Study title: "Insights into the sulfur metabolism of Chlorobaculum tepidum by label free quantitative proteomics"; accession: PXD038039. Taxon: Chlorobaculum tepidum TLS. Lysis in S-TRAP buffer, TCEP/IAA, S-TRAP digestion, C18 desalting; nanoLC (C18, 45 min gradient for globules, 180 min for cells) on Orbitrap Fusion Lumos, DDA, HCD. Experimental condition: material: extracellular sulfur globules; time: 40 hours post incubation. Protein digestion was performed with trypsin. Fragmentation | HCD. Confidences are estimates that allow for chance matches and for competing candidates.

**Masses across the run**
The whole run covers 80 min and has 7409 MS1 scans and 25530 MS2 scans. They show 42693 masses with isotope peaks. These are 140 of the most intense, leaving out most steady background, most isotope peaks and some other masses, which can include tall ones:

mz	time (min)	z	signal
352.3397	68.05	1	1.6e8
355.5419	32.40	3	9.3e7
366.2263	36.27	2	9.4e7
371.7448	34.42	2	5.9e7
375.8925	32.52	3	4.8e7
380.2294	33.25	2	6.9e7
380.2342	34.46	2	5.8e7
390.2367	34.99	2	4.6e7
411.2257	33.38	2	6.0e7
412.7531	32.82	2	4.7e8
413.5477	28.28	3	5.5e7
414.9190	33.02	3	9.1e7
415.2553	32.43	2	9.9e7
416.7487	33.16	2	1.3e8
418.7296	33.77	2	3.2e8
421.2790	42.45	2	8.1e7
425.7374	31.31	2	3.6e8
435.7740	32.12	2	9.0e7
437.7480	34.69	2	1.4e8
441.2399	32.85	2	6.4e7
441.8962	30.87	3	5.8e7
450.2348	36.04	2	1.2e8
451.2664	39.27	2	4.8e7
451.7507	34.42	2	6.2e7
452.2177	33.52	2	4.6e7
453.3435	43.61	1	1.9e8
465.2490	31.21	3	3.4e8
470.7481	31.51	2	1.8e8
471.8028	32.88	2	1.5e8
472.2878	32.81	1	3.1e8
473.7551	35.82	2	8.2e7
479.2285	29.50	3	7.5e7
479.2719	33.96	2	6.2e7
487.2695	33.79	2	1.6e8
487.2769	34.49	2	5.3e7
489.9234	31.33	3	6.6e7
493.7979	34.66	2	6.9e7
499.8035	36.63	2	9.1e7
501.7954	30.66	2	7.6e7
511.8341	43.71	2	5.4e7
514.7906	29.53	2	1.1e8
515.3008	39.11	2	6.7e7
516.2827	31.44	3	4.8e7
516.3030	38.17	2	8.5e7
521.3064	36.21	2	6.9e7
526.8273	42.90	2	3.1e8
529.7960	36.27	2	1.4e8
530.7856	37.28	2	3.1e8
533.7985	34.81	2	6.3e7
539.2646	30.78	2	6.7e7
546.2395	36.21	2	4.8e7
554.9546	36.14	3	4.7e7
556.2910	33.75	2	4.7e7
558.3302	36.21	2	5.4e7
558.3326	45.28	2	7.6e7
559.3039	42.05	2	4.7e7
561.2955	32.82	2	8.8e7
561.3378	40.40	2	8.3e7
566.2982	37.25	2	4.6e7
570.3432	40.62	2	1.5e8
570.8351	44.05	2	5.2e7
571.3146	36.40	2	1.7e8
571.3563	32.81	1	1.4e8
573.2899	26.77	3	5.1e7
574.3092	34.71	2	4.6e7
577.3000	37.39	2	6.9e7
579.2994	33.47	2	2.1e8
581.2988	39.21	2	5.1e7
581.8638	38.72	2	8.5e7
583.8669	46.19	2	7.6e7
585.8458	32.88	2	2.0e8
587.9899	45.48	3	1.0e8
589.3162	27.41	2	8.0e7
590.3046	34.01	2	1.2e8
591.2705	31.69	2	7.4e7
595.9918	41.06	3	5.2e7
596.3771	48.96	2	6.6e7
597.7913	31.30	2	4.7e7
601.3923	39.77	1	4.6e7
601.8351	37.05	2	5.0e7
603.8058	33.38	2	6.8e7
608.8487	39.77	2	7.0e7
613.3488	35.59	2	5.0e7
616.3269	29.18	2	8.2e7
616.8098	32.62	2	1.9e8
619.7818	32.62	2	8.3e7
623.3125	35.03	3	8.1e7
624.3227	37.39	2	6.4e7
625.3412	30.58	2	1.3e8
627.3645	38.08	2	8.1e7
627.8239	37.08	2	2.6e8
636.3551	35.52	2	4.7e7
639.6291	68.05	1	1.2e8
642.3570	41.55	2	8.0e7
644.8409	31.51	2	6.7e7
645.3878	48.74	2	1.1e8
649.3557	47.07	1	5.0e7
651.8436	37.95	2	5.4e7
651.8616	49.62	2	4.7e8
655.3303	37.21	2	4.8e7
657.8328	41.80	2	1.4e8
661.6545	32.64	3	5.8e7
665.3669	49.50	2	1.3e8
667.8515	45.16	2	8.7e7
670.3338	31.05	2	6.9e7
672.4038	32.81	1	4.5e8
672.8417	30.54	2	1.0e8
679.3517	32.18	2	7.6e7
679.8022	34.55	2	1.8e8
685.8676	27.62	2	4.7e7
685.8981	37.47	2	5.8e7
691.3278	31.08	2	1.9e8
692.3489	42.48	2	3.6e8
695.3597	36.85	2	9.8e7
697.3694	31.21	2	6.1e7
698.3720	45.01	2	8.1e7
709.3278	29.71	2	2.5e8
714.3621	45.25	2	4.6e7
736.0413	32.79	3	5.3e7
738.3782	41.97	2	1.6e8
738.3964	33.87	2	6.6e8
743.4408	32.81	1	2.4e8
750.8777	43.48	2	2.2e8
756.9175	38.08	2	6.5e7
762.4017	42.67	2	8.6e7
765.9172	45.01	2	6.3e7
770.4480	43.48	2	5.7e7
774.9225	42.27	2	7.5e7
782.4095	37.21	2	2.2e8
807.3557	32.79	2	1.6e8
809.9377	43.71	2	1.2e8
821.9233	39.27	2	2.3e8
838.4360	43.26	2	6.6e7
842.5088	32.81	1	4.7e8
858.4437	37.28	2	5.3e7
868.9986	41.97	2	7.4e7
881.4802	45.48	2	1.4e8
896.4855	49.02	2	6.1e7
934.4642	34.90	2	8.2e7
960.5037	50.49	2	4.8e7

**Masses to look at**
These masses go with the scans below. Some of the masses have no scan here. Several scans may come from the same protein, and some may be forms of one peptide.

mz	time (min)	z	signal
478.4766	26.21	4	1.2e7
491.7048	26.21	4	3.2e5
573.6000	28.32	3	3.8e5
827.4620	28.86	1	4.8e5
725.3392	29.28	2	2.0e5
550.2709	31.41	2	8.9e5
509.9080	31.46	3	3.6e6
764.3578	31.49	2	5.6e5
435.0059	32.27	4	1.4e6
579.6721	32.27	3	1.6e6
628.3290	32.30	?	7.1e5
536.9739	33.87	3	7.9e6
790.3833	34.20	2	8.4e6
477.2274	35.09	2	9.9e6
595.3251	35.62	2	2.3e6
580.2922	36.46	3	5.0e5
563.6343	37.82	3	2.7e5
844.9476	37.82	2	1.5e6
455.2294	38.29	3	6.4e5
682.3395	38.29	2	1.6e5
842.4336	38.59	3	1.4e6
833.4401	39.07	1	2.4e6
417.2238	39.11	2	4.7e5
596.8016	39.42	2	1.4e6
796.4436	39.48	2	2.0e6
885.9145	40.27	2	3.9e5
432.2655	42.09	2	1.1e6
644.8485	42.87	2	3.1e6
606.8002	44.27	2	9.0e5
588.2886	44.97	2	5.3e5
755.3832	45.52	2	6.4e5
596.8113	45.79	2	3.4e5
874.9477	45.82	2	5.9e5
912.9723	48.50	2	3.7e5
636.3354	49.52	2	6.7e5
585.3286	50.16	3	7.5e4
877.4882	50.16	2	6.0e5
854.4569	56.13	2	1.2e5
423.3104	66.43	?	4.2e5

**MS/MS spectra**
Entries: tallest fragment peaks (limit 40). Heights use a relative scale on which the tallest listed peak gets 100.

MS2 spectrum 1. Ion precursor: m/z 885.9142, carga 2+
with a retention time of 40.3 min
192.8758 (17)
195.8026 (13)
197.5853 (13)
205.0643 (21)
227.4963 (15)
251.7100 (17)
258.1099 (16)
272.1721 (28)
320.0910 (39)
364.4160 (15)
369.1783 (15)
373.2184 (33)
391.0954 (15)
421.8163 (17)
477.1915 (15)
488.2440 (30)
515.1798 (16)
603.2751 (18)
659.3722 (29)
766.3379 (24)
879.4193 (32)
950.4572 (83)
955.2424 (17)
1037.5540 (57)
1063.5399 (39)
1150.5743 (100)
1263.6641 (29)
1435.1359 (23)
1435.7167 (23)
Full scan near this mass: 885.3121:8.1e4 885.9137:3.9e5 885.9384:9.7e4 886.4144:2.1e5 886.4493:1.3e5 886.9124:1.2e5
Sequence: TSM[+15.9949]GDISIALYDDTPR
Estimated probability: 99%
Other possibilities: nothing close
Source protein: Peptidyl-prolyl cis-trans isomerase (ppiA, Q8KBH4)
Interpreted peaks: y10 1150.5743, y8 950.4572, y9 1063.5399, int(M[+15.9949]GD) 320.0910, y3 373.2184, y7 879.4193, y4 488.2440, y11 1263.6641, y2 272.1721, y6 766.3379, y13 1435.7167, int(M[+15.9949]G) 205.0643, y5 603.2751

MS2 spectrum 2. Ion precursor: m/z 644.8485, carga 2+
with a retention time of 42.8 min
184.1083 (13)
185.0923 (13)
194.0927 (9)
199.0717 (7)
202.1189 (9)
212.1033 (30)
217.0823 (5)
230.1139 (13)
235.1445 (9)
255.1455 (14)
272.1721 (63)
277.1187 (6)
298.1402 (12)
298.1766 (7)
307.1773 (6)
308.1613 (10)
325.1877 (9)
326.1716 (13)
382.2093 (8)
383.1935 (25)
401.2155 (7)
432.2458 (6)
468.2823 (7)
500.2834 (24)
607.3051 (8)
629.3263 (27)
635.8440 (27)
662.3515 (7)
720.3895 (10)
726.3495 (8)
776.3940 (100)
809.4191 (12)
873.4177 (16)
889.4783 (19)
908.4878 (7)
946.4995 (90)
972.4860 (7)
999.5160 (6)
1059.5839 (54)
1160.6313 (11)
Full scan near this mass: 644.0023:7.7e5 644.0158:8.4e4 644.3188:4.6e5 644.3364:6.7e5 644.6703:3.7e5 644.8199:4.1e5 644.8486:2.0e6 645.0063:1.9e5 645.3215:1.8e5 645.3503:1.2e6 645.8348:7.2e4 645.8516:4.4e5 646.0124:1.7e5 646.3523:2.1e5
Sequence: QTIGIFEVEPR
Estimated probability: 99%
Other possibilities: nothing close
Source protein: DNA polymerase I (polA, Q8KBW5)
Interpreted peaks: y6 776.3940, y8 946.4995, y2 272.1721, y9 1059.5839, b2-18 212.1033, parent-18^2 635.8440, y5 629.3263, b4-17 383.1935, y4 500.2834, y7 889.4783, y2-17 255.1455, b2 230.1139, b3-17 326.1716, y10 1160.6313, a2 202.1189, b3-18 325.1877, b4-18 382.2093, y3 401.2155, int(FE) 277.1187, b9-18 999.5160
Probable second peptide in the scan: ESVVFFM[+15.9949]GIDK/2 at m/z 644.32, with b2 217.0823, y4 432.2458, y6 726.3495, y7 873.4177, y8 972.4860

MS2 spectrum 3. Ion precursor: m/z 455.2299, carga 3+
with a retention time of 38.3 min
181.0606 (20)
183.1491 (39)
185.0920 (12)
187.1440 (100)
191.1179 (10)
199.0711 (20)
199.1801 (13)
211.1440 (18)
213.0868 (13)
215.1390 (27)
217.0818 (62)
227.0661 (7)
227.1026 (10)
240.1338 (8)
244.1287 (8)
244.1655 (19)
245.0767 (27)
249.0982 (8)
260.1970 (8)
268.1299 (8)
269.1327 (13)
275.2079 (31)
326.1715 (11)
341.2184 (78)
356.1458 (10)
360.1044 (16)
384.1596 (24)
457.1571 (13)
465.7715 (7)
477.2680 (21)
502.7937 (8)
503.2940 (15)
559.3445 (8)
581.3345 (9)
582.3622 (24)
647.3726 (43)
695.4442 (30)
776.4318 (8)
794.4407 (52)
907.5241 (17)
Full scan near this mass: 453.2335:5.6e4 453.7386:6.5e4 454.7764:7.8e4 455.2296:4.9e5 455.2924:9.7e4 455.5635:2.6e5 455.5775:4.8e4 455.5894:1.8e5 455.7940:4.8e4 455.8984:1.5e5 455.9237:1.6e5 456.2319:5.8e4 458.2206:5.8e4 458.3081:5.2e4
Sequence: DEDPLFGLSDKK
Estimated probability: 99%
Other possibilities: nothing close
Source protein: Uncharacterized protein (CT1920, Q8KB69)
Interpreted peaks: a2 217.0818, y7 794.4407, y6 647.3726, y2 275.2079, b2 245.0767, y4 477.2680, y8 907.5241, b3 360.1044, b4 457.1571, int(DPL) 326.1715, y9^2 502.7937, y7-18 776.4318, b2-18 227.0661

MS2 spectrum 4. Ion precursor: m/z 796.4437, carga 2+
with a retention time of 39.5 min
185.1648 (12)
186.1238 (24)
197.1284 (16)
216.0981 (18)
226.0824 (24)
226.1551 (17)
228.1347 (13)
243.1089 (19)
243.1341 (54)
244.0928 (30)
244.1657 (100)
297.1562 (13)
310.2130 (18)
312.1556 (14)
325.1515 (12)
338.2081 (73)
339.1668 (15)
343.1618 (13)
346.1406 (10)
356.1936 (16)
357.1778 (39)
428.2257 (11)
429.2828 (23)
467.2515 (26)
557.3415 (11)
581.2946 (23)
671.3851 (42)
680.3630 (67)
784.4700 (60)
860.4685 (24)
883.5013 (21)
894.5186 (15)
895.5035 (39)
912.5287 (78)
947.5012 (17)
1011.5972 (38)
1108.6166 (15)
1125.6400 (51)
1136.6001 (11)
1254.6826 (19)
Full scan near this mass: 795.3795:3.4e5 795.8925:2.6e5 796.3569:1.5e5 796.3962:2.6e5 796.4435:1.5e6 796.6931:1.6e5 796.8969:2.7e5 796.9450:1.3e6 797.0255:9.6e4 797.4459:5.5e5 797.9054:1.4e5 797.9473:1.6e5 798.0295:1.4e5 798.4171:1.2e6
Sequence: [-17.0265]-QLLENVQLNQGKPK
Estimated probability: 99%
Other possibilities: nothing close
Source protein: Uncharacterized protein (CT1920, Q8KB69)
Interpreted peaks: y2 244.1657, y8 912.5287, b3 338.2081, b6 680.3630, y7 784.4700, int(LE) 243.1341, y10 1125.6400, y6 671.3851, int(LEN) 357.1778, y8-17 895.5035, y9 1011.5972, int(EN) 244.0928, b4 467.2515, int(EN-18) 226.0824, int(GK) 186.1238, b5 581.2946, y4 429.2828, int(NQ) 243.1089, y11 1254.6826, int(EN-28) 216.0981, a3 310.2130, y2-18 226.1551, int(QLN) 356.1936, a2 197.1284, int(LEN-18) 339.1668, y10-17 1108.6166, int(ENV) 343.1618, int(VQ) 228.1347, int(ENV-18) 325.1515, y5 557.3415, int(NQGK) 428.2257

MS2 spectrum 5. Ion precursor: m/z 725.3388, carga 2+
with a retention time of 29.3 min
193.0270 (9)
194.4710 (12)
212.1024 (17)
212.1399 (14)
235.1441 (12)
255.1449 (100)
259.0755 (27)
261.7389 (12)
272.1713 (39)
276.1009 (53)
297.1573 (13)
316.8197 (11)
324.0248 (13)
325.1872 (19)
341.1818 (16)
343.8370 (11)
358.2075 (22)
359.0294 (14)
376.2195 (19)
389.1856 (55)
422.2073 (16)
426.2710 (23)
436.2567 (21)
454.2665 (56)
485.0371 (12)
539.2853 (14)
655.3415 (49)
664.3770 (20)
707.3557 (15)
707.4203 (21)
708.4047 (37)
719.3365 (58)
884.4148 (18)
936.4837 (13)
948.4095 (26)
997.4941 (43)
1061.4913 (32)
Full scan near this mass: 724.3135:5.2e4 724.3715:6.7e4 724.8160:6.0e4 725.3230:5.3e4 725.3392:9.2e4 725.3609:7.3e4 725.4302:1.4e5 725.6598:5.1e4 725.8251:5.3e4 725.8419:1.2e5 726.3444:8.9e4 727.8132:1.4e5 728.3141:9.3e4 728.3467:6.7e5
Sequence: M[+15.9949]QIINDPAEM[+15.9949]QK
Estimated probability: 90%
Other possibilities: nothing close
Source protein: Pantothenate synthetase (panC, Q8KBY5)
Interpreted peaks: y6 719.3365, b3 389.1856, b2 276.1009, y6-64 655.3415, y9-64 997.4941, y9 1061.4913, b2-17 259.0755, y8 948.4095, y3-64 358.2075, b3-64 325.1872, y8-64 884.4148, b2-64 212.1024, y3 422.2073

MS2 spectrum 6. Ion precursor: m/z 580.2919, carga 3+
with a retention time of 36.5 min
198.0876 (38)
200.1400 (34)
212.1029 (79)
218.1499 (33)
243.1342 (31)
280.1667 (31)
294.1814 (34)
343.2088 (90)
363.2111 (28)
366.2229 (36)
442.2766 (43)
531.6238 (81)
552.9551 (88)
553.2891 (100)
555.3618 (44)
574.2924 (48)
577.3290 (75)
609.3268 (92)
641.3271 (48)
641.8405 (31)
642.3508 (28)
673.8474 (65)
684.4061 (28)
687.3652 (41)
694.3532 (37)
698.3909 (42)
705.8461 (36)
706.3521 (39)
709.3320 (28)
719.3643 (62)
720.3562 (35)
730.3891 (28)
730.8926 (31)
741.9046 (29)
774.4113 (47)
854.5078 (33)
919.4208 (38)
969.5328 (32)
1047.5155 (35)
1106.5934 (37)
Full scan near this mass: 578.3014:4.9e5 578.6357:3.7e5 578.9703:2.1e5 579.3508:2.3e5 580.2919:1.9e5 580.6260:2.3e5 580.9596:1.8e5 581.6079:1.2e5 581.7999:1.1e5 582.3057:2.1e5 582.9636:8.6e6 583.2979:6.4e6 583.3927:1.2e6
Sequence: QSLEAFREM[+15.9949]M[+15.9949]PLVR
Estimated probability: 60%
Other possibilities: nothing close
Source protein: DNA polymerase I (polA, Q8KBW5), if the peptide is right
Interpreted peaks: y10-64^2 609.3268, y11-64^2 673.8474, parent-18^3 574.2924, y10^2 641.3271, y11^2 isotope 706.3521, b2-18 198.0876, y11^2 705.8461

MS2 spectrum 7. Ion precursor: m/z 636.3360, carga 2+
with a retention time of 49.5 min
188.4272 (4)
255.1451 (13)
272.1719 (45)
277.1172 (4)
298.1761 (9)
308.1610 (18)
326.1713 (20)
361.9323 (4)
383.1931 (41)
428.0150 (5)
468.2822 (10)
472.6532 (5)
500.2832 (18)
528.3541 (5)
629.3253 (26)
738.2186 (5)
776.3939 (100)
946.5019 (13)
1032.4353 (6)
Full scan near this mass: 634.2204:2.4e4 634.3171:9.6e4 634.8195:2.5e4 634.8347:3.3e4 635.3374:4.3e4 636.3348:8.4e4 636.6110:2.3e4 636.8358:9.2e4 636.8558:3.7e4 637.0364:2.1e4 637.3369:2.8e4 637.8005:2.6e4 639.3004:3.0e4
Relative to scan 2, the neutral mass is about 17.02 Da lighter. Recurring here: scan 2's y2, y4, y5, y6 and y8.
Sequence: [-17.0265]-QTIGIFEVEPR
Estimated probability: 99%
Other possibilities: nothing close
Source protein: DNA polymerase I (polA, Q8KBW5)
Interpreted peaks: y6 776.3939, y2 272.1719, b4 383.1931, y5 629.3253, b3 326.1713, y4 500.2832, b3-18 308.1610, y8 946.5019, y2-17 255.1451, a3 298.1761, int(FE) 277.1172

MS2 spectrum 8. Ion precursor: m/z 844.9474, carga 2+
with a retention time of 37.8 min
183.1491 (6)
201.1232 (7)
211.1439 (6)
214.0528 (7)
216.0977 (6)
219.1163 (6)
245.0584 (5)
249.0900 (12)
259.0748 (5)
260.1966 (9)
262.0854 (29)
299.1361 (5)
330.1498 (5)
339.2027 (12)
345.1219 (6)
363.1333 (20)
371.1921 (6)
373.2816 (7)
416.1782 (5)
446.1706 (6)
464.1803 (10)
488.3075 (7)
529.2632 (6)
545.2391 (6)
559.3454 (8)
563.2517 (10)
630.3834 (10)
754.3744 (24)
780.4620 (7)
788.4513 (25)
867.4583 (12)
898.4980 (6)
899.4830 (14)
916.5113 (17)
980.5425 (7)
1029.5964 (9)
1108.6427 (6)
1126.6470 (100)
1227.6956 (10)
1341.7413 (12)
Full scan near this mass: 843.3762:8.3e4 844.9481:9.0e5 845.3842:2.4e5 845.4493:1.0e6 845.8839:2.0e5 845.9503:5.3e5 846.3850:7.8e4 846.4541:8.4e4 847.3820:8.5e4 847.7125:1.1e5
Sequence: VTM[+15.9949]NTPIQGTAADIIK
Estimated probability: 99%
Other possibilities: nothing close
Source protein: DNA polymerase I (polA, Q8KBW5)
Interpreted peaks: y11 1126.6470, int(M[+15.9949]N) 262.0854, y8 788.4513, int(TM[+15.9949]N) 363.1333, y9 916.5113, y9-17 899.4830, y13 1341.7413, int(PIQ) 339.2027, int(TM[+15.9949]) 249.0900, y6 630.3834, b5 563.2517, y12 1227.6956, int(TM[+15.9949]NT) 464.1803, y2 260.1966, y10 1029.5964, y5 559.3454, y3 373.2816, y4 488.3075, b2 201.1232, b5-18 545.2391, int(AADI) 371.1921, int(NT) 216.0977, int(PI) 211.1439, int(PI-28) 183.1491, y11-18 1108.6427, int(TM[+15.9949]N-18) 345.1219, y9-18 898.4980, b3-18 330.1498

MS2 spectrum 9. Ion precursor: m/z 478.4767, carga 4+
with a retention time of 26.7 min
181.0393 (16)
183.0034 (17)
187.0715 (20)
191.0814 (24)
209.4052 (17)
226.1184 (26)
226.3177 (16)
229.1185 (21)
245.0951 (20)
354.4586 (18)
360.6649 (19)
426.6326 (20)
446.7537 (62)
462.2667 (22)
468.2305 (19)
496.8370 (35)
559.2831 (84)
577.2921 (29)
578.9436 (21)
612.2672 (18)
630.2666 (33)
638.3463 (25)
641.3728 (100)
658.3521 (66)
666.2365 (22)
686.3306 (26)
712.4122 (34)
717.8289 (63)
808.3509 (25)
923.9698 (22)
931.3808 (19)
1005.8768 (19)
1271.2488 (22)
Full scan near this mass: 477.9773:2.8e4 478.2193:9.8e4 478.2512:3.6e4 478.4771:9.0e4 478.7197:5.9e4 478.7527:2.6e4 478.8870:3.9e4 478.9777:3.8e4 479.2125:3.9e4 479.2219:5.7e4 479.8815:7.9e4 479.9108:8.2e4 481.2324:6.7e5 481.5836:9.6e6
Sequence: not identified

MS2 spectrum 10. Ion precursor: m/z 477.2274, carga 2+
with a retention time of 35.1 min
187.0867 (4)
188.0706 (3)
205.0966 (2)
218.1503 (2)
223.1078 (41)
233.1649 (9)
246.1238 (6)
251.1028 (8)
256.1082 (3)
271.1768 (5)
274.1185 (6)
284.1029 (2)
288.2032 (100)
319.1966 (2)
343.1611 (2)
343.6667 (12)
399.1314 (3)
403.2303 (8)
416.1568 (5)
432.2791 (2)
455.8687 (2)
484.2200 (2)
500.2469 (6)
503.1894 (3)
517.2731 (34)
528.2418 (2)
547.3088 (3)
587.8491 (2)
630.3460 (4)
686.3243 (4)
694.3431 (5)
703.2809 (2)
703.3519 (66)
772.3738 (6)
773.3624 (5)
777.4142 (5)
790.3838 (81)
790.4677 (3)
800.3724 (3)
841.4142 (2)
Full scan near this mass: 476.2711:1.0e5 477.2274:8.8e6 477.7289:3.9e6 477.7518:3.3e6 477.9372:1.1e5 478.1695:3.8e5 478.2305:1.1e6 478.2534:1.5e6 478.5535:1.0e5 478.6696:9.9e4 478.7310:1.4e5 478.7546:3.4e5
Sequence: YSWNDIR
Estimated probability: 99%
Other possibilities: nothing close
Source protein: Uncharacterized protein (CT1305, Q8KCV5)
Interpreted peaks: y2 288.2032, y6 790.3838, y5 703.3519, a2 223.1078, y4 517.2731, y5-17^2 343.6667, b2 251.1028, y3 403.2303, y6-18 772.3738, int(SW) 274.1185, y4-17 500.2469, int(SW-28) 246.1238, y2-17 271.1768, y6-17 773.3624, int(WND) 416.1568, y5-17 686.3243, int(SWND) 503.1894, int(SW-18) 256.1082, int(NDI) 343.1611
Probable second peptide in the scan: LFM[+15.9949]DITAK/2 at m/z 477.75, with y2 218.1503, y3 319.1966, y4 432.2791, y5 547.3088, y6 694.3431, y7 841.4142

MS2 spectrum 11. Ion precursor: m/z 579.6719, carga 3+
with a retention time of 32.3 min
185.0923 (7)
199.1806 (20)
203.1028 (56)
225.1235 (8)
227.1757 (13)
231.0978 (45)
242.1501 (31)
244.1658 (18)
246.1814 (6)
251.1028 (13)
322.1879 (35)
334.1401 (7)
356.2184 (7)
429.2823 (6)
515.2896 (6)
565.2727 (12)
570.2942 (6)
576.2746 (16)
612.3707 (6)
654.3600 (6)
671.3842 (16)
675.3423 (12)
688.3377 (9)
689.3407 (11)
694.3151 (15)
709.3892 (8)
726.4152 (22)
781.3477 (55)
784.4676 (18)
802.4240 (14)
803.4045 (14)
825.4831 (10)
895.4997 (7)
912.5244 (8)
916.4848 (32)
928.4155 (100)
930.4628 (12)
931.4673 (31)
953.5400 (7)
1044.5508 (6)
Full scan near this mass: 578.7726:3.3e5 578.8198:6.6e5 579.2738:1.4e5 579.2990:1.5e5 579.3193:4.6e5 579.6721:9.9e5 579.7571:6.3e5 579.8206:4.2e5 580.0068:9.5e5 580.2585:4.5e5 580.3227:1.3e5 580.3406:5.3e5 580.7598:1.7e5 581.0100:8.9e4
Relative to scan 4, this peptide measures about 145.12 Da heavier. Shared peaks include scan 4's y2, y4, y6, y7 and y8. Moved by the same mass: scan 4's b4 to 612.3707 (b5 here), b5 to 726.4152 (b6 here), b6 to 825.4831 (b7 here).
Sequence: KQLLENVQLNQGKPK
Estimated probability: 99%
Other possibilities: nothing close
Source protein: Uncharacterized protein (CT1920, Q8KB69)
Interpreted peaks: b6 726.4152, y7 784.4676, y2 244.1658, y6 671.3842, b7 825.4831, b6-17 709.3892, y8 912.5244, y8-17 895.4997, b8 953.5400, y4 429.2823, y6-17 654.3600, b5 612.3707
Probable second peptide in the scan: LQLQVGSEQR/2 at m/z 579.32, with b2 242.1501, y5 576.2746, y6 675.3423, y7 803.4045, y8 916.4848, y9 1044.5508

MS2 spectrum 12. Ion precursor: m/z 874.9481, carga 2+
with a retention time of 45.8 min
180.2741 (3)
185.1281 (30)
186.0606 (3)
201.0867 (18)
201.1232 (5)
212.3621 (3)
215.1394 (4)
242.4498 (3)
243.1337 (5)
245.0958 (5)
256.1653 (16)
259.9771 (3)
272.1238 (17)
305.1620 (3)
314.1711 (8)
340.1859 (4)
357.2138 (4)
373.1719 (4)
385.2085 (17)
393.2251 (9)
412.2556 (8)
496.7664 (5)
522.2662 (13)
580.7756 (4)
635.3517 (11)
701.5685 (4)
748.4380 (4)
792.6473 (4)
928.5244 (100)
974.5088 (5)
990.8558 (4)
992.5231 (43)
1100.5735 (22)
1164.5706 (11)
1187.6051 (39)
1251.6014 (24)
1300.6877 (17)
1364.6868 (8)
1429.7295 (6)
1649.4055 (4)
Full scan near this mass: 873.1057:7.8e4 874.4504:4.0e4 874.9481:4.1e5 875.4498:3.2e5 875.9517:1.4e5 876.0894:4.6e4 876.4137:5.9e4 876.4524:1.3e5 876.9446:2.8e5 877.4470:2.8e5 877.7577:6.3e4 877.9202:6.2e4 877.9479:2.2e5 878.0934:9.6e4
Sequence: IAAELSGDPM[+15.9949]LIEAFR
Estimated probability: 99%
Other possibilities: nothing close
Source protein: DNA polymerase I (polA, Q8KBW5)
Interpreted peaks: y8-64 928.5244, y8 992.5231, y11-64 1187.6051, b2 185.1281, y11 1251.6014, y10-64 1100.5735, int(AAE) 272.1238, y12-64 1300.6877, b4 385.2085, b3 256.1653, y4 522.2662, y10 1164.5706, y5 635.3517, y3 393.2251, int(AEL) 314.1711, y12 1364.6868, y13-64 1429.7295, y8^2 496.7664, y8-18 974.5088, int(LSGD) 373.1719, y6 748.4380, a4 357.2138, y2-17 305.1620

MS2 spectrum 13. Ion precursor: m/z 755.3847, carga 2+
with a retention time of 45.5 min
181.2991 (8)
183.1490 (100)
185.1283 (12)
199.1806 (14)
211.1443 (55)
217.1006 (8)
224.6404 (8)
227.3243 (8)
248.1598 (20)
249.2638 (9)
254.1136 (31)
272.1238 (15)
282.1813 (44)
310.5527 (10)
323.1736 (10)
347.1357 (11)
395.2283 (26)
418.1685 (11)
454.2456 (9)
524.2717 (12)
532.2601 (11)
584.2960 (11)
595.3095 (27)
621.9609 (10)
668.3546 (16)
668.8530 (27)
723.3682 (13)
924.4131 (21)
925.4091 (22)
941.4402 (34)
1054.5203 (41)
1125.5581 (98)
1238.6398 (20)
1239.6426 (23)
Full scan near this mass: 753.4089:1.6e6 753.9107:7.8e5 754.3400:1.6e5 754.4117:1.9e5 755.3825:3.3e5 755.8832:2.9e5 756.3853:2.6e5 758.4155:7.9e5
Sequence: SSPLALW[+31.9898]QAEFTK
Estimated probability: 90%
Other possibilities: nothing close
Source protein: Porphobilinogen deaminase (hemC, Q8KCJ4)
Interpreted peaks: int(PL-28) 183.1490, y9 1125.5581, int(PL) 211.1443, int(PLA) 282.1813, y8 1054.5203, y7 941.4402, b3-18 254.1136, y5 595.3095, y3 395.2283, y10 isotope 1239.6426, y7-17 isotope 925.4091, y7-17 924.4131, y10 1238.6398, y2 248.1598, y11^2 668.3546, b3 272.1238, y6 723.3682, y4 524.2717, int(LA) 185.1283, int(W[+31.9898]Q) 347.1357

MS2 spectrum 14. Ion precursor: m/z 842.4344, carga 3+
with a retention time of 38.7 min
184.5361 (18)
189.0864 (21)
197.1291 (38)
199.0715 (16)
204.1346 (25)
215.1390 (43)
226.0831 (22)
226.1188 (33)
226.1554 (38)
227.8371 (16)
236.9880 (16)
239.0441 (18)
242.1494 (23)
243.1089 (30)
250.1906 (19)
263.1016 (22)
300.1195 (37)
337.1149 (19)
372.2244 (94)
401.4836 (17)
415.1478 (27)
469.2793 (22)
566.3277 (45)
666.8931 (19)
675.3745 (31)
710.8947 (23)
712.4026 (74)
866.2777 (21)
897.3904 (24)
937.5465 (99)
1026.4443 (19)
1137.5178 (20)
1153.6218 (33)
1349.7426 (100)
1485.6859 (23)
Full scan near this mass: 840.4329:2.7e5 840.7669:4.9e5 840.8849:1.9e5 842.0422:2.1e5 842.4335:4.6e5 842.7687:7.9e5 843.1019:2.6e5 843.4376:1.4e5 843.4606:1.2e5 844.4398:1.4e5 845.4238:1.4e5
Sequence: TSENQIGLFDAPVSEPKPAATPQK
Estimated probability: 90%
Other possibilities: nothing close
Source protein: DNA polymerase I (polA, Q8KBW5)
Interpreted peaks: y13 1349.7426, y9 937.5465, y3 372.2244, y7 712.4026, int(PKPAAT) 566.3277, int(PK) 226.1554, int(PV) 197.1291, b3-18 300.1195, y11 1153.6218, int(PQ) 226.1188, y13^2 675.3745, int(NQ) 243.1089, b4-17 415.1478, int(QI) 242.1494, y14^2 710.8947, int(FD) 263.1016, y9^2 469.2793, b2 189.0864

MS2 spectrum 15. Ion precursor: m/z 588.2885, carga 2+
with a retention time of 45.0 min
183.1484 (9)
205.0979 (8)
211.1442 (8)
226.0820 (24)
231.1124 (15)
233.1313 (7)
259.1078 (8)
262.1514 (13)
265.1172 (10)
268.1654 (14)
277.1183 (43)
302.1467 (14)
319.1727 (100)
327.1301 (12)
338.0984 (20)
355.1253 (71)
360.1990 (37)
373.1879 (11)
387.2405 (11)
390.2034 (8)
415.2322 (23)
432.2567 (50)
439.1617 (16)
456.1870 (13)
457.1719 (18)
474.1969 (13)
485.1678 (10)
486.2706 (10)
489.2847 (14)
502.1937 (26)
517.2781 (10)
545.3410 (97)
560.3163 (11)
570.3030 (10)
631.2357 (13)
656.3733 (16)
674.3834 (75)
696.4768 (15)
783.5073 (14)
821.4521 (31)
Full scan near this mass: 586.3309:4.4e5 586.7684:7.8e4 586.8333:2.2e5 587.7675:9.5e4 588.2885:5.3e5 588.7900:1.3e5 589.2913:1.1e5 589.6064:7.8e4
Sequence: [-17.0265]-QNEFELLGSR
Estimated probability: 99%
Other possibilities: nothing close
Source protein: DNA polymerase I (polA, Q8KBW5)
Interpreted peaks: y3 319.1727, y5 545.3410, y6 674.3834, b3 355.1253, y4 432.2567, int(EF) 277.1183, y7 821.4521, b4 502.1937, b2 226.0820, y4-17 415.2322, b3-17 338.0984, y6-18 656.3733, y3-17 302.1467, y2 262.1514, a4 474.1969, b5 631.2357, a3 327.1301, b4-17 485.1678, int(EF-18) 259.1078, int(FEL) 390.2034

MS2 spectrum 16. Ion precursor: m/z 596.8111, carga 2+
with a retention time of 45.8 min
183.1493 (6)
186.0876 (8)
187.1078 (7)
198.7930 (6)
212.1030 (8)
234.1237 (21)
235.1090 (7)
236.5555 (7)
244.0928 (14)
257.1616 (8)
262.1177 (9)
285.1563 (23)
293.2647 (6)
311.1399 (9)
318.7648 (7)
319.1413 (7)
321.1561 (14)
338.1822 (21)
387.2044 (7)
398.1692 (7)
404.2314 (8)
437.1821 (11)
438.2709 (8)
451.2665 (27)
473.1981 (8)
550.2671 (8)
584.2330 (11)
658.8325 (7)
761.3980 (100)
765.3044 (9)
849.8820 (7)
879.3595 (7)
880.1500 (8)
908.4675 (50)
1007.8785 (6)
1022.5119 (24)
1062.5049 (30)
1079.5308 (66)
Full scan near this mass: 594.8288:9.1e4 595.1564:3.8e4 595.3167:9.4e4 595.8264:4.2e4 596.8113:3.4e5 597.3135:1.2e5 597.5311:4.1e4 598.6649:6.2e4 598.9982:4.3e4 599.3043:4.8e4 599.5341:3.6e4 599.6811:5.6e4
Sequence: LGNFYFIYR
Estimated probability: 99%
Other possibilities: nothing close
Source protein: Uncharacterized protein (CT1305, Q8KCV5)
Interpreted peaks: y5 761.3980, y8 1079.5308, y6 908.4675, y8-17 1062.5049, y3 451.2665, y7 1022.5119, b3 285.1563, int(NF-28) 234.1237, y2 338.1822, y2-17 321.1561, int(FY) 311.1399, int(NF) 262.1177, a3 257.1616, int(GNF) 319.1413

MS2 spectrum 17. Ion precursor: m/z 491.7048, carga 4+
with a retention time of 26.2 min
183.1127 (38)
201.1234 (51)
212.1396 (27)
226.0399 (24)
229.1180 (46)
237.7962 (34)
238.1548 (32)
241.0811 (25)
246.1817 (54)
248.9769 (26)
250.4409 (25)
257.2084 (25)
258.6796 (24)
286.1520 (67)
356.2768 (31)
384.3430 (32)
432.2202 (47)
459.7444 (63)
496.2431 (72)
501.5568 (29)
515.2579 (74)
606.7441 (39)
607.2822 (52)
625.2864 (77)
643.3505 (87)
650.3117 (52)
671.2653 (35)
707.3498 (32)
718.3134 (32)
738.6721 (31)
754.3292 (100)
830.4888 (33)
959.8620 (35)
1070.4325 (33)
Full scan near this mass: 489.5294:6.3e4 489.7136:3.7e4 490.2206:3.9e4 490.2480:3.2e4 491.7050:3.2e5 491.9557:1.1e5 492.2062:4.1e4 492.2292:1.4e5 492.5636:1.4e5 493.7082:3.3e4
Sequence: unassigned

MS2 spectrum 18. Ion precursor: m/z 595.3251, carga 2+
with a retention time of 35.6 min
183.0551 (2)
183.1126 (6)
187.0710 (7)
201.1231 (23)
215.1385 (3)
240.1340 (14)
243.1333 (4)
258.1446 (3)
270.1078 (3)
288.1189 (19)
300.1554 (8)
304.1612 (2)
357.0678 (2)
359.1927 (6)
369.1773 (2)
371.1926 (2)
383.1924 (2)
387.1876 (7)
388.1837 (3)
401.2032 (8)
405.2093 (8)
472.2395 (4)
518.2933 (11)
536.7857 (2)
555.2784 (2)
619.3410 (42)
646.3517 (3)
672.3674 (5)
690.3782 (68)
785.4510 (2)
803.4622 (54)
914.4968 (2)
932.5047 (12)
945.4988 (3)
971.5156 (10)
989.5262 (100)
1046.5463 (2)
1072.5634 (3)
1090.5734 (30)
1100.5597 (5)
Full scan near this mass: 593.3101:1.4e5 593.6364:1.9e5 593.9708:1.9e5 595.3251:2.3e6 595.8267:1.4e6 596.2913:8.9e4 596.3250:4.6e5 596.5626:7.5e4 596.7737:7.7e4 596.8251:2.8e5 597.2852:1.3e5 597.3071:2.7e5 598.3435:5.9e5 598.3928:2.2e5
Sequence: VTGELATLTER
Estimated probability: 99%
Other possibilities: nothing close
Source protein: DNA polymerase I (polA, Q8KBW5)
Interpreted peaks: y9 989.5262, y6 690.3782, y7 803.4622, y5 619.3410, y10 1090.5734, b2 201.1231, int(TGE) 288.1189, b3-18 240.1340, y8 932.5047, y4 518.2933, y9-18 971.5156, y3 405.2093, int(GEL) 300.1554, int(TGEL) 401.2032, b4 387.1876, int(GE) 187.0710, b2-18 183.1126, a4 359.1927, int(EL) 243.1333, y10-18 1072.5634, y3-17 388.1837, b3 258.1446, int(TL) 215.1385, int(TGE-18) 270.1078, y10-18^2 536.7857, y2 304.1612, b4-18 369.1773, y8-18 914.4968, int(GELA) 371.1926

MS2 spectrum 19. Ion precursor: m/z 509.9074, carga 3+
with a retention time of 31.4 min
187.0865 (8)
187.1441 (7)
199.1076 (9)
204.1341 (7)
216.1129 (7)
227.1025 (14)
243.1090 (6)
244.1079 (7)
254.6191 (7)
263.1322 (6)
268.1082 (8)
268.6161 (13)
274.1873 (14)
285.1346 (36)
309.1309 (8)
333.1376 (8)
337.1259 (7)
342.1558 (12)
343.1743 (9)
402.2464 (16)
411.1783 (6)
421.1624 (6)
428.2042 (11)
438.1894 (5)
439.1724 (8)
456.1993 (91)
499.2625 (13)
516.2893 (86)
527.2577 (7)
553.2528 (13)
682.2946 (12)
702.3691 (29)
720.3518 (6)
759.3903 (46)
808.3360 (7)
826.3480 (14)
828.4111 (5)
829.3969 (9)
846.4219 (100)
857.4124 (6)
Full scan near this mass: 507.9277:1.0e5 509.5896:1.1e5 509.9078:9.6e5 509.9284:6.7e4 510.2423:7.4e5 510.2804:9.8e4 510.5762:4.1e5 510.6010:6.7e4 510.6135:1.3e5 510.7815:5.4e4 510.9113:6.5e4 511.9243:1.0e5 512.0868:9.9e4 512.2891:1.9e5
Sequence: FHGNPESGWNQVR
Estimated probability: 99%
Other possibilities: nothing close
Source protein: Uncharacterized protein (CT1305, Q8KCV5)
Interpreted peaks: y7 846.4219, b4 456.1993, y4 516.2893, y6 759.3903, b2 285.1346, y5 702.3691, y3 402.2464, y2 274.1873, int(PE) 227.1025, b8 826.3480, b5 553.2528, b5-17^2 268.6161, y4-17 499.2625, b3 342.1558, b6 682.2946, a4 428.2042, y7-17 829.3969, y5-17^2 343.1743, int(PE-28) 199.1076, b6-17^2 333.1376, b4-17 439.1724, int(HGN) 309.1309, int(GW-28) 216.1129, b8-18 808.3360, int(GW) 244.1079, int(NQ) 243.1090, b4-18 438.1894, y7-18 828.4111

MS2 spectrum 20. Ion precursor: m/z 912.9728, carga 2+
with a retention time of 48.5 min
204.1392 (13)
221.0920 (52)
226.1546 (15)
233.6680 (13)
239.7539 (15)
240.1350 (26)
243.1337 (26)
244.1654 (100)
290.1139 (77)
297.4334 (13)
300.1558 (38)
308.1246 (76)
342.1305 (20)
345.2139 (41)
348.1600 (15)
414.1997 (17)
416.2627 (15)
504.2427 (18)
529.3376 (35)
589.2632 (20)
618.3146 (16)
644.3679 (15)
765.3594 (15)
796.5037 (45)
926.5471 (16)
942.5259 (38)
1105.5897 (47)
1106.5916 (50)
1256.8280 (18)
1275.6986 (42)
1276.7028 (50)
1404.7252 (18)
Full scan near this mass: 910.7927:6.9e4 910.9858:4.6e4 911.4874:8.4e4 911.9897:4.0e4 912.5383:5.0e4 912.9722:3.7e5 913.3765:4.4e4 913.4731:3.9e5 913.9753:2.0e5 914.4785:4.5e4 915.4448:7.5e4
Sequence: YGSLEGIYANIDALTPK
Estimated probability: 99%
Other possibilities: nothing close
Source protein: DNA polymerase I (polA, Q8KBW5)
Interpreted peaks: y2 244.1654, b3-18 290.1139, b3 308.1246, b2 221.0920, y10 isotope 1106.5916, y12 isotope 1276.7028, y10 1105.5897, y12 1275.6986, y3 345.2139, int(LEG) 300.1558, y9 942.5259, y5 529.3376, int(LE) 243.1337, b6-18 589.2632, y13 1404.7252, int(ANID) 414.1997, y6 644.3679, y2-18 226.1546

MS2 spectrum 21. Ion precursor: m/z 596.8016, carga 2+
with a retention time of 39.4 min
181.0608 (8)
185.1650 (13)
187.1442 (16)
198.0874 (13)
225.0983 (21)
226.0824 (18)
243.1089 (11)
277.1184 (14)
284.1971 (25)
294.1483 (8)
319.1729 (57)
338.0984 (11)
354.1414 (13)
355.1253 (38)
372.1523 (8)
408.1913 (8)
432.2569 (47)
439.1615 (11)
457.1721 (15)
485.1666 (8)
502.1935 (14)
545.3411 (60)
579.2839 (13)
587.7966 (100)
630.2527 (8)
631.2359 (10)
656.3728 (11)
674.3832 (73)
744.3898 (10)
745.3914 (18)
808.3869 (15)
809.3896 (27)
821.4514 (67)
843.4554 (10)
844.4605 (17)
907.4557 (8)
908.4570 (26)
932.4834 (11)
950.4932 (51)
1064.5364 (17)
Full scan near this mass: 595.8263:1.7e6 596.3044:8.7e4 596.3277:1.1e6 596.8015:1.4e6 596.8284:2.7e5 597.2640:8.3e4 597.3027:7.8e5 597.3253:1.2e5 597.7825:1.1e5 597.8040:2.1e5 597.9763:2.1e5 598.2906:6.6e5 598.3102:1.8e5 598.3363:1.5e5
Against scan 15, this peptide measures about 17.03 Da heavier. The peaks in common include that scan's y3, y4, y5, y6 and y7. Moved by the same mass: that scan's b2 to 243.1089, b3 to 372.1523.
Sequence: QNEFELLGSR
Estimated probability: 99%
Other possibilities: nothing close
Source protein: DNA polymerase I (polA, Q8KBW5)
Interpreted peaks: parent-18^2 587.7966, y6 674.3832, y7 821.4514, y5 545.3411, y3 319.1729, y8 950.4932, y4 432.2569, b3-17 355.1253, int(LLG) 284.1971, b2-18 225.0983, b2-17 226.0824, y9 1064.5364, int(EF) 277.1184, b4-17 502.1935, b3-18 354.1414, b2 243.1089, y6-18 656.3728, y8-18 932.4834, b5-17 631.2359, b3 372.1523, b5-18 630.2527

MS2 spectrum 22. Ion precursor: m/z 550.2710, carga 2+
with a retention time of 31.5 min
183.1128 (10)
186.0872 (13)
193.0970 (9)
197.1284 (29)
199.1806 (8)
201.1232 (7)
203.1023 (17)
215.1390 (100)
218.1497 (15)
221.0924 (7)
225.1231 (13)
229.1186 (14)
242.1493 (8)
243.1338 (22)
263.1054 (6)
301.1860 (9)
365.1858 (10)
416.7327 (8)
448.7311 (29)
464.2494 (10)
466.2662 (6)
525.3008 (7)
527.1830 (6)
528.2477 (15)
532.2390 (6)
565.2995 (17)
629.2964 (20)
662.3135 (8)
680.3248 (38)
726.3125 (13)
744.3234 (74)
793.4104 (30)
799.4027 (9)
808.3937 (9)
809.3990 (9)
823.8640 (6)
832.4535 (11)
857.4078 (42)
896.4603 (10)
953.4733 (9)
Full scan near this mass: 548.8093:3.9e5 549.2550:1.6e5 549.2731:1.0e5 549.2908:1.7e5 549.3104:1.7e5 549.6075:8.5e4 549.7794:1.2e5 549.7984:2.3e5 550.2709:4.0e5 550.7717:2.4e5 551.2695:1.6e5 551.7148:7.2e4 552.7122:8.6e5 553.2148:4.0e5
Sequence: EIIDTYM[+15.9949]AK
Estimated probability: 99%
Other possibilities: nothing close
Source protein: DNA polymerase I (polA, Q8KBW5)
Interpreted peaks: a2 215.1390, y6 744.3234, y7 857.4078, y6-64 680.3248, y7-64 793.4104, b2 243.1338, y5 629.2964, y5-64 565.2995, y2 218.1497, y4 528.2477, int(ID) 229.1186, y6-18 726.3125, b2-18 225.1231, y3 365.1858, y4-64 464.2494, y3-64 301.1860, y8-17 953.4733, y2-17 201.1232, int(DTYM[+15.9949]) 527.1830

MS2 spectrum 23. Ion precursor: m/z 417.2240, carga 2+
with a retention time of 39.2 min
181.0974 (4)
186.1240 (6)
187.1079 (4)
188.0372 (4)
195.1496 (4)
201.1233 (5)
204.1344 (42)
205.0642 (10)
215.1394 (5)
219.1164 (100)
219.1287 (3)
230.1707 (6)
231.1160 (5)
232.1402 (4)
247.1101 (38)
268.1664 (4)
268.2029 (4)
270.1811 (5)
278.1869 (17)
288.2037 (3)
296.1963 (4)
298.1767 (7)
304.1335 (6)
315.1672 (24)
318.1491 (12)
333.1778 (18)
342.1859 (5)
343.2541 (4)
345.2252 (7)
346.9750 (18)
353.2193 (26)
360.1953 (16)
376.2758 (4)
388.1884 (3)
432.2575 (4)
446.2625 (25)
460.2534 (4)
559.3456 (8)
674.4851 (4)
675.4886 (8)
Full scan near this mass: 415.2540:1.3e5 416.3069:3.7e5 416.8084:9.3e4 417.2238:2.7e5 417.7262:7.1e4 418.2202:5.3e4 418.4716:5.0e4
Sequence: [-17.0265]-QYILEGK
Estimated probability: 99%
Other possibilities: nothing close
Source protein: Uncharacterized protein (CT1920, Q8KB69)
Interpreted peaks: y2 204.1344, a2 247.1101, y4 446.2625, y3-18 315.1672, y3 333.1778, a3 360.1953, y5 559.3456, y2-18 186.1240, y2-17 187.1079, b3 388.1884

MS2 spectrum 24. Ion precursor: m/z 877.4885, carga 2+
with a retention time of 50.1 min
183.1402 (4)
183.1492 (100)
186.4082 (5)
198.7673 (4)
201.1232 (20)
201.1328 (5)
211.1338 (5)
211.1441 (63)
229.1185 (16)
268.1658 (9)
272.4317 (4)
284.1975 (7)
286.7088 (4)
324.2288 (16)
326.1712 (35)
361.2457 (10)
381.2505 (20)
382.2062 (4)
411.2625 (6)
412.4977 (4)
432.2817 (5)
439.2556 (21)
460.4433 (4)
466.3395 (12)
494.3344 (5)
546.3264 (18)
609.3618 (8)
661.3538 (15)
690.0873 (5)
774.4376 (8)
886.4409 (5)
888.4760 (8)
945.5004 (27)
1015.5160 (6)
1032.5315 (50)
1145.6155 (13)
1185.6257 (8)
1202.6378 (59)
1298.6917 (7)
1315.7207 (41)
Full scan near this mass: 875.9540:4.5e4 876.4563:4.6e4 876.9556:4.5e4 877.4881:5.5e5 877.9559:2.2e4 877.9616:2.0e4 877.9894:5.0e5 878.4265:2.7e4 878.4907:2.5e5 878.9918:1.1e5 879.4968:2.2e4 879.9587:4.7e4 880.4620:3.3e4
Sequence: DIPILGLSGNLDNATLK
Estimated probability: 99%
Other possibilities: nothing close
Source protein: histidine kinase (CT1358, Q8KCQ5)
Interpreted peaks: int(IP-28) 183.1492, int(IP) 211.1441, y12 1202.6378, y10 1032.5315, y13 1315.7207, b3 326.1712, y9 945.5004, b4 439.2556, a2 201.1232, int(PILG) 381.2505, y5 546.3264, int(IPI) 324.2288, b2 229.1185, y6 661.3538, y11 1145.6155, y3 361.2457, y8 888.4760, b6 609.3618, y7 774.4376, y13-17 1298.6917, int(ILG) 284.1975, a4 411.2625, int(PILGL) 494.3344, y4 432.2817

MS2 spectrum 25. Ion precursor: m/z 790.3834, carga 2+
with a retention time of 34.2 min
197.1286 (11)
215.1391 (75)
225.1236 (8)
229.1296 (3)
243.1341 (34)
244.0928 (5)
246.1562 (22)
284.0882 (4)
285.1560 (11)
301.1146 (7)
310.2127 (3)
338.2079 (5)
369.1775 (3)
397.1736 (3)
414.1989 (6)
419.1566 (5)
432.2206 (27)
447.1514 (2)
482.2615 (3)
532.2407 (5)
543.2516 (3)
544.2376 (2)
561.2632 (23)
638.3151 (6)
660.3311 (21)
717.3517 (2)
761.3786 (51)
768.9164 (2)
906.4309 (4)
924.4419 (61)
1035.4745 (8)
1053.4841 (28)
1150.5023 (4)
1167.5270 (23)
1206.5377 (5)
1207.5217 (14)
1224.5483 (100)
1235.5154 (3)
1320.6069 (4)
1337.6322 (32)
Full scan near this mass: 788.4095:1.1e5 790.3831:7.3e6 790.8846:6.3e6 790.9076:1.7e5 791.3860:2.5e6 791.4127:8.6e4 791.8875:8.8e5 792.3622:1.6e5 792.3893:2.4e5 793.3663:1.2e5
Sequence: EIIGNEYTVEGEAR
Estimated probability: 99%
Other possibilities: nothing close
Source protein: Small ribosomal subunit protein uS13 (rpsM, Q8KAJ5)
Interpreted peaks: y11 1224.5483, a2 215.1391, y8 924.4419, y7 761.3786, b2 243.1341, y12 1337.6322, y9 1053.4841, y4 432.2206, y5 561.2632, y10 1167.5270, y2 246.1562, y6 660.3311, y11-17 1207.5217, int(IGN) 285.1560, y9-18 1035.4745, b2-18 225.1236, int(GNE) 301.1146, b6-18 638.3151, int(IGNE) 414.1989, b3-18 338.2079, y11-18 1206.5377, int(NE) 244.0928, y10-17 1150.5023, y8-18 906.4309, y12-17 1320.6069, y5-18 543.2516, y2-17 229.1296, y5-17 544.2376, y13-17^2 717.3517

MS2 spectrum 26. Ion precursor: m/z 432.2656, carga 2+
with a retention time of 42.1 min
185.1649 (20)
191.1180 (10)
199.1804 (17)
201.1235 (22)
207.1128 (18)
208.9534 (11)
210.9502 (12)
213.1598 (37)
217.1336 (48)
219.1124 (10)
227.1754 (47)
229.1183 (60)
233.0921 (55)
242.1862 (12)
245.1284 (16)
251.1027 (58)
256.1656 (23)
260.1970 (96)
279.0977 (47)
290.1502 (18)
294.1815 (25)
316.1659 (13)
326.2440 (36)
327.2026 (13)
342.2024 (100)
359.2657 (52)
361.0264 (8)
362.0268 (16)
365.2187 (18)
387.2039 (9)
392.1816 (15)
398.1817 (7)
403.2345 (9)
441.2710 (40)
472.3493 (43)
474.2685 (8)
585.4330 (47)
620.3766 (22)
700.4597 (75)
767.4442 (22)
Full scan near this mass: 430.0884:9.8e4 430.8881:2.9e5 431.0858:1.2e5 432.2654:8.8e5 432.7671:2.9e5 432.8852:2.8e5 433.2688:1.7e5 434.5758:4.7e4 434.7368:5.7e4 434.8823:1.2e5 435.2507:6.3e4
Sequence: YDILVLK
Estimated probability: 99%
Other possibilities: nothing close
Source protein: DNA polymerase I (polA, Q8KBW5)
Interpreted peaks: int(DIL) 342.2024, y2 260.1970, y6 700.4597, a2 251.1027, y3 359.2657, y5 585.4330, b2 279.0977, y4 472.3493, int(DILV) 441.2710, int(ILV) 326.2440, b3 392.1816, y2-18 242.1862

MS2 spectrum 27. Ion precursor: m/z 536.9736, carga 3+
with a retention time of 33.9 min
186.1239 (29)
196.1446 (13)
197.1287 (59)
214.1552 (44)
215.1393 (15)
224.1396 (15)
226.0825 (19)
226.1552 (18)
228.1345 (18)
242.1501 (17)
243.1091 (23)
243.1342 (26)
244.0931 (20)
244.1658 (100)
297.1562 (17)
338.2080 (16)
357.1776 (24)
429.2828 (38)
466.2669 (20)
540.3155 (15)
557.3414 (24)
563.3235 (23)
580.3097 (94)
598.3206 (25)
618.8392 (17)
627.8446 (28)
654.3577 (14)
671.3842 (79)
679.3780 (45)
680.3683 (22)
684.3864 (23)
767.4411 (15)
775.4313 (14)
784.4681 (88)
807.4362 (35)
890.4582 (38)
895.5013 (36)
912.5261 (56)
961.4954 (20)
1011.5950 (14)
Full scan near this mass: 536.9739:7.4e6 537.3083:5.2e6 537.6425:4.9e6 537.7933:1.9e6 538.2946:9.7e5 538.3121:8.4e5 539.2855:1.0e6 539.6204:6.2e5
Relative to scan 4, the neutral mass is about 17.03 Da heavier. The peaks in common include that scan's y2, y4, y5, y6, y7, y8 and y9. Shifted by that mass: scan 4's b5 to 598.3206.
Sequence: QLLENVQLNQGKPK
Estimated probability: 99%
Other possibilities: nothing close
Source protein: Uncharacterized protein (CT1920, Q8KB69)
Interpreted peaks: y2 244.1658, b5-18 580.3097, y7 784.4681, y6 671.3842, y8 912.5261, b6-18 679.3780, a2 214.1552, y4 429.2828, y8-17 895.5013, b7-18 807.4362, int(GK) 186.1239, y11^2 627.8446, int(LE) 243.1342, b5 598.3206, y5 557.3414, int(LEN) 357.1776, y12^2 684.3864, int(NQ) 243.1091, y10^2 563.3235, b6-17 680.3683, int(EN) 244.0931, b4-18 466.2669, int(EN-18) 226.0825, y2-18 226.1552, int(VQ) 228.1345, b2 242.1501, y11-18^2 618.8392, b3-17 338.2080, y5-17 540.3155, b2-18 224.1396, int(LE-28) 215.1393, y7-17 767.4411, y6-17 654.3577, y9 1011.5950

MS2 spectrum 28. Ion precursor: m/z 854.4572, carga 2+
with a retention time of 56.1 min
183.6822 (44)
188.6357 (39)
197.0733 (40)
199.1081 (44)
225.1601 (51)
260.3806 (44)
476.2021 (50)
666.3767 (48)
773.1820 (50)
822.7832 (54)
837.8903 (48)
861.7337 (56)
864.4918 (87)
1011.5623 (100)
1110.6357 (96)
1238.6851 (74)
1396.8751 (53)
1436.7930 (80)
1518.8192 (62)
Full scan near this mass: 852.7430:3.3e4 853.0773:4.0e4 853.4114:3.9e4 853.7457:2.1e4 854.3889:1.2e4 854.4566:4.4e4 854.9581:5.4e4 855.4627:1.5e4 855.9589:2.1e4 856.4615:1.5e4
Sequence: DGVPTGAVFGFATSLLR
Estimated probability: 90%
Other possibilities: nothing close
Source protein: DNA polymerase I (polA, Q8KBW5)
Interpreted peaks: y9 1011.5623, y10 1110.6357, y8 864.4918, y14 1436.7930, y12 1238.6851, y15-17 1518.8192, int(PT) 199.1081

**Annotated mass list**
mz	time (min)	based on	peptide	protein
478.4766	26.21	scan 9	not assigned	-
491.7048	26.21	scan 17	not assigned	-
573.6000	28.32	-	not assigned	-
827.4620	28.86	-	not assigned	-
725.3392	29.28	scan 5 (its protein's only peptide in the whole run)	M[+15.9949]QIINDPAEM[+15.9949]QK	panC (rests on one peptide)
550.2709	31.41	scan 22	EIIDTYM[+15.9949]AK	polA
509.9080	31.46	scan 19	FHGNPESGWNQVR	Uncharacterized protein (Q8KCV5)
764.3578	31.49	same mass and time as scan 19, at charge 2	FHGNPESGWNQVR	Uncharacterized protein (Q8KCV5)
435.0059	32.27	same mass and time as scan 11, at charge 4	KQLLENVQLNQGKPK	Uncharacterized protein (Q8KB69)
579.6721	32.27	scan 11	KQLLENVQLNQGKPK	Uncharacterized protein (Q8KB69)
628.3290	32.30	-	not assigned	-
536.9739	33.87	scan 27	QLLENVQLNQGKPK	Uncharacterized protein (Q8KB69)
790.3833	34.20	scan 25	EIIGNEYTVEGEAR	rpsM
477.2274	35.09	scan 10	YSWNDIR	Uncharacterized protein (Q8KCV5)
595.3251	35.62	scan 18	VTGELATLTER	polA
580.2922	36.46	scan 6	QSLEAFREM[+15.9949]M[+15.9949]PLVR (uncertain)	polA, if the peptide is right
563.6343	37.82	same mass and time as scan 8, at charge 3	VTM[+15.9949]NTPIQGTAADIIK	polA
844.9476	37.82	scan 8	VTM[+15.9949]NTPIQGTAADIIK	polA
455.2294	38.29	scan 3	DEDPLFGLSDKK	Uncharacterized protein (Q8KB69)
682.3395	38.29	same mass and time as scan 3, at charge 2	DEDPLFGLSDKK	Uncharacterized protein (Q8KB69)
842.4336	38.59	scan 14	TSENQIGLFDAPVSEPKPAATPQK	polA
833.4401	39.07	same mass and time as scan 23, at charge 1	[-17.0265]-QYILEGK	Uncharacterized protein (Q8KB69)
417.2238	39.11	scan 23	[-17.0265]-QYILEGK	Uncharacterized protein (Q8KB69)
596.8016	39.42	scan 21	QNEFELLGSR	polA
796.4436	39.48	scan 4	[-17.0265]-QLLENVQLNQGKPK	Uncharacterized protein (Q8KB69)
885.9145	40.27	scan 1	TSM[+15.9949]GDISIALYDDTPR	ppiA
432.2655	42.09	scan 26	YDILVLK	polA
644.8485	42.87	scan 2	QTIGIFEVEPR	polA
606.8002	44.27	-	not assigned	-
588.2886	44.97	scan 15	[-17.0265]-QNEFELLGSR	polA
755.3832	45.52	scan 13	SSPLALW[+31.9898]QAEFTK	hemC
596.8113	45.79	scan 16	LGNFYFIYR	Uncharacterized protein (Q8KCV5)
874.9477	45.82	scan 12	IAAELSGDPM[+15.9949]LIEAFR	polA
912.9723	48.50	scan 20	YGSLEGIYANIDALTPK	polA
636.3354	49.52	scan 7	[-17.0265]-QTIGIFEVEPR	polA
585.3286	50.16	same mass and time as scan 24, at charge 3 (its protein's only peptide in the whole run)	DIPILGLSGNLDNATLK	histidine kinase (Q8KCQ5) (rests on one peptide)
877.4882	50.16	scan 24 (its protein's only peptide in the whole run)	DIPILGLSGNLDNATLK	histidine kinase (Q8KCQ5) (rests on one peptide)
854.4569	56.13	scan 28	DGVPTGAVFGFATSLLR	polA
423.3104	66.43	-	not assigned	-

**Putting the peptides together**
- Scans 2, 7, 8, 12, 14, 15, 18, 20, 21, 22, 26 and 28: 10 peptides of DNA polymerase I (polA, Q8KBW5). These scans cover residues 2-25, 62-78, 187-196, 241-257, 444-450, 502-512, 579-589, 733-748, 804-812 and 860-875 of its 950 residues. Scan 6 may belong here too.
- Scans 3, 4, 11, 23 and 27: 4 peptides of Uncharacterized protein (CT1920, Q8KB69). These scans cover residues 9-15, 44-55 and 157-171 of its 186 residues.
- Scans 10, 16 and 19: 3 peptides of Uncharacterized protein (CT1305, Q8KCV5). These scans cover residues 112-120, 149-155 and 449-461 of its 461 residues.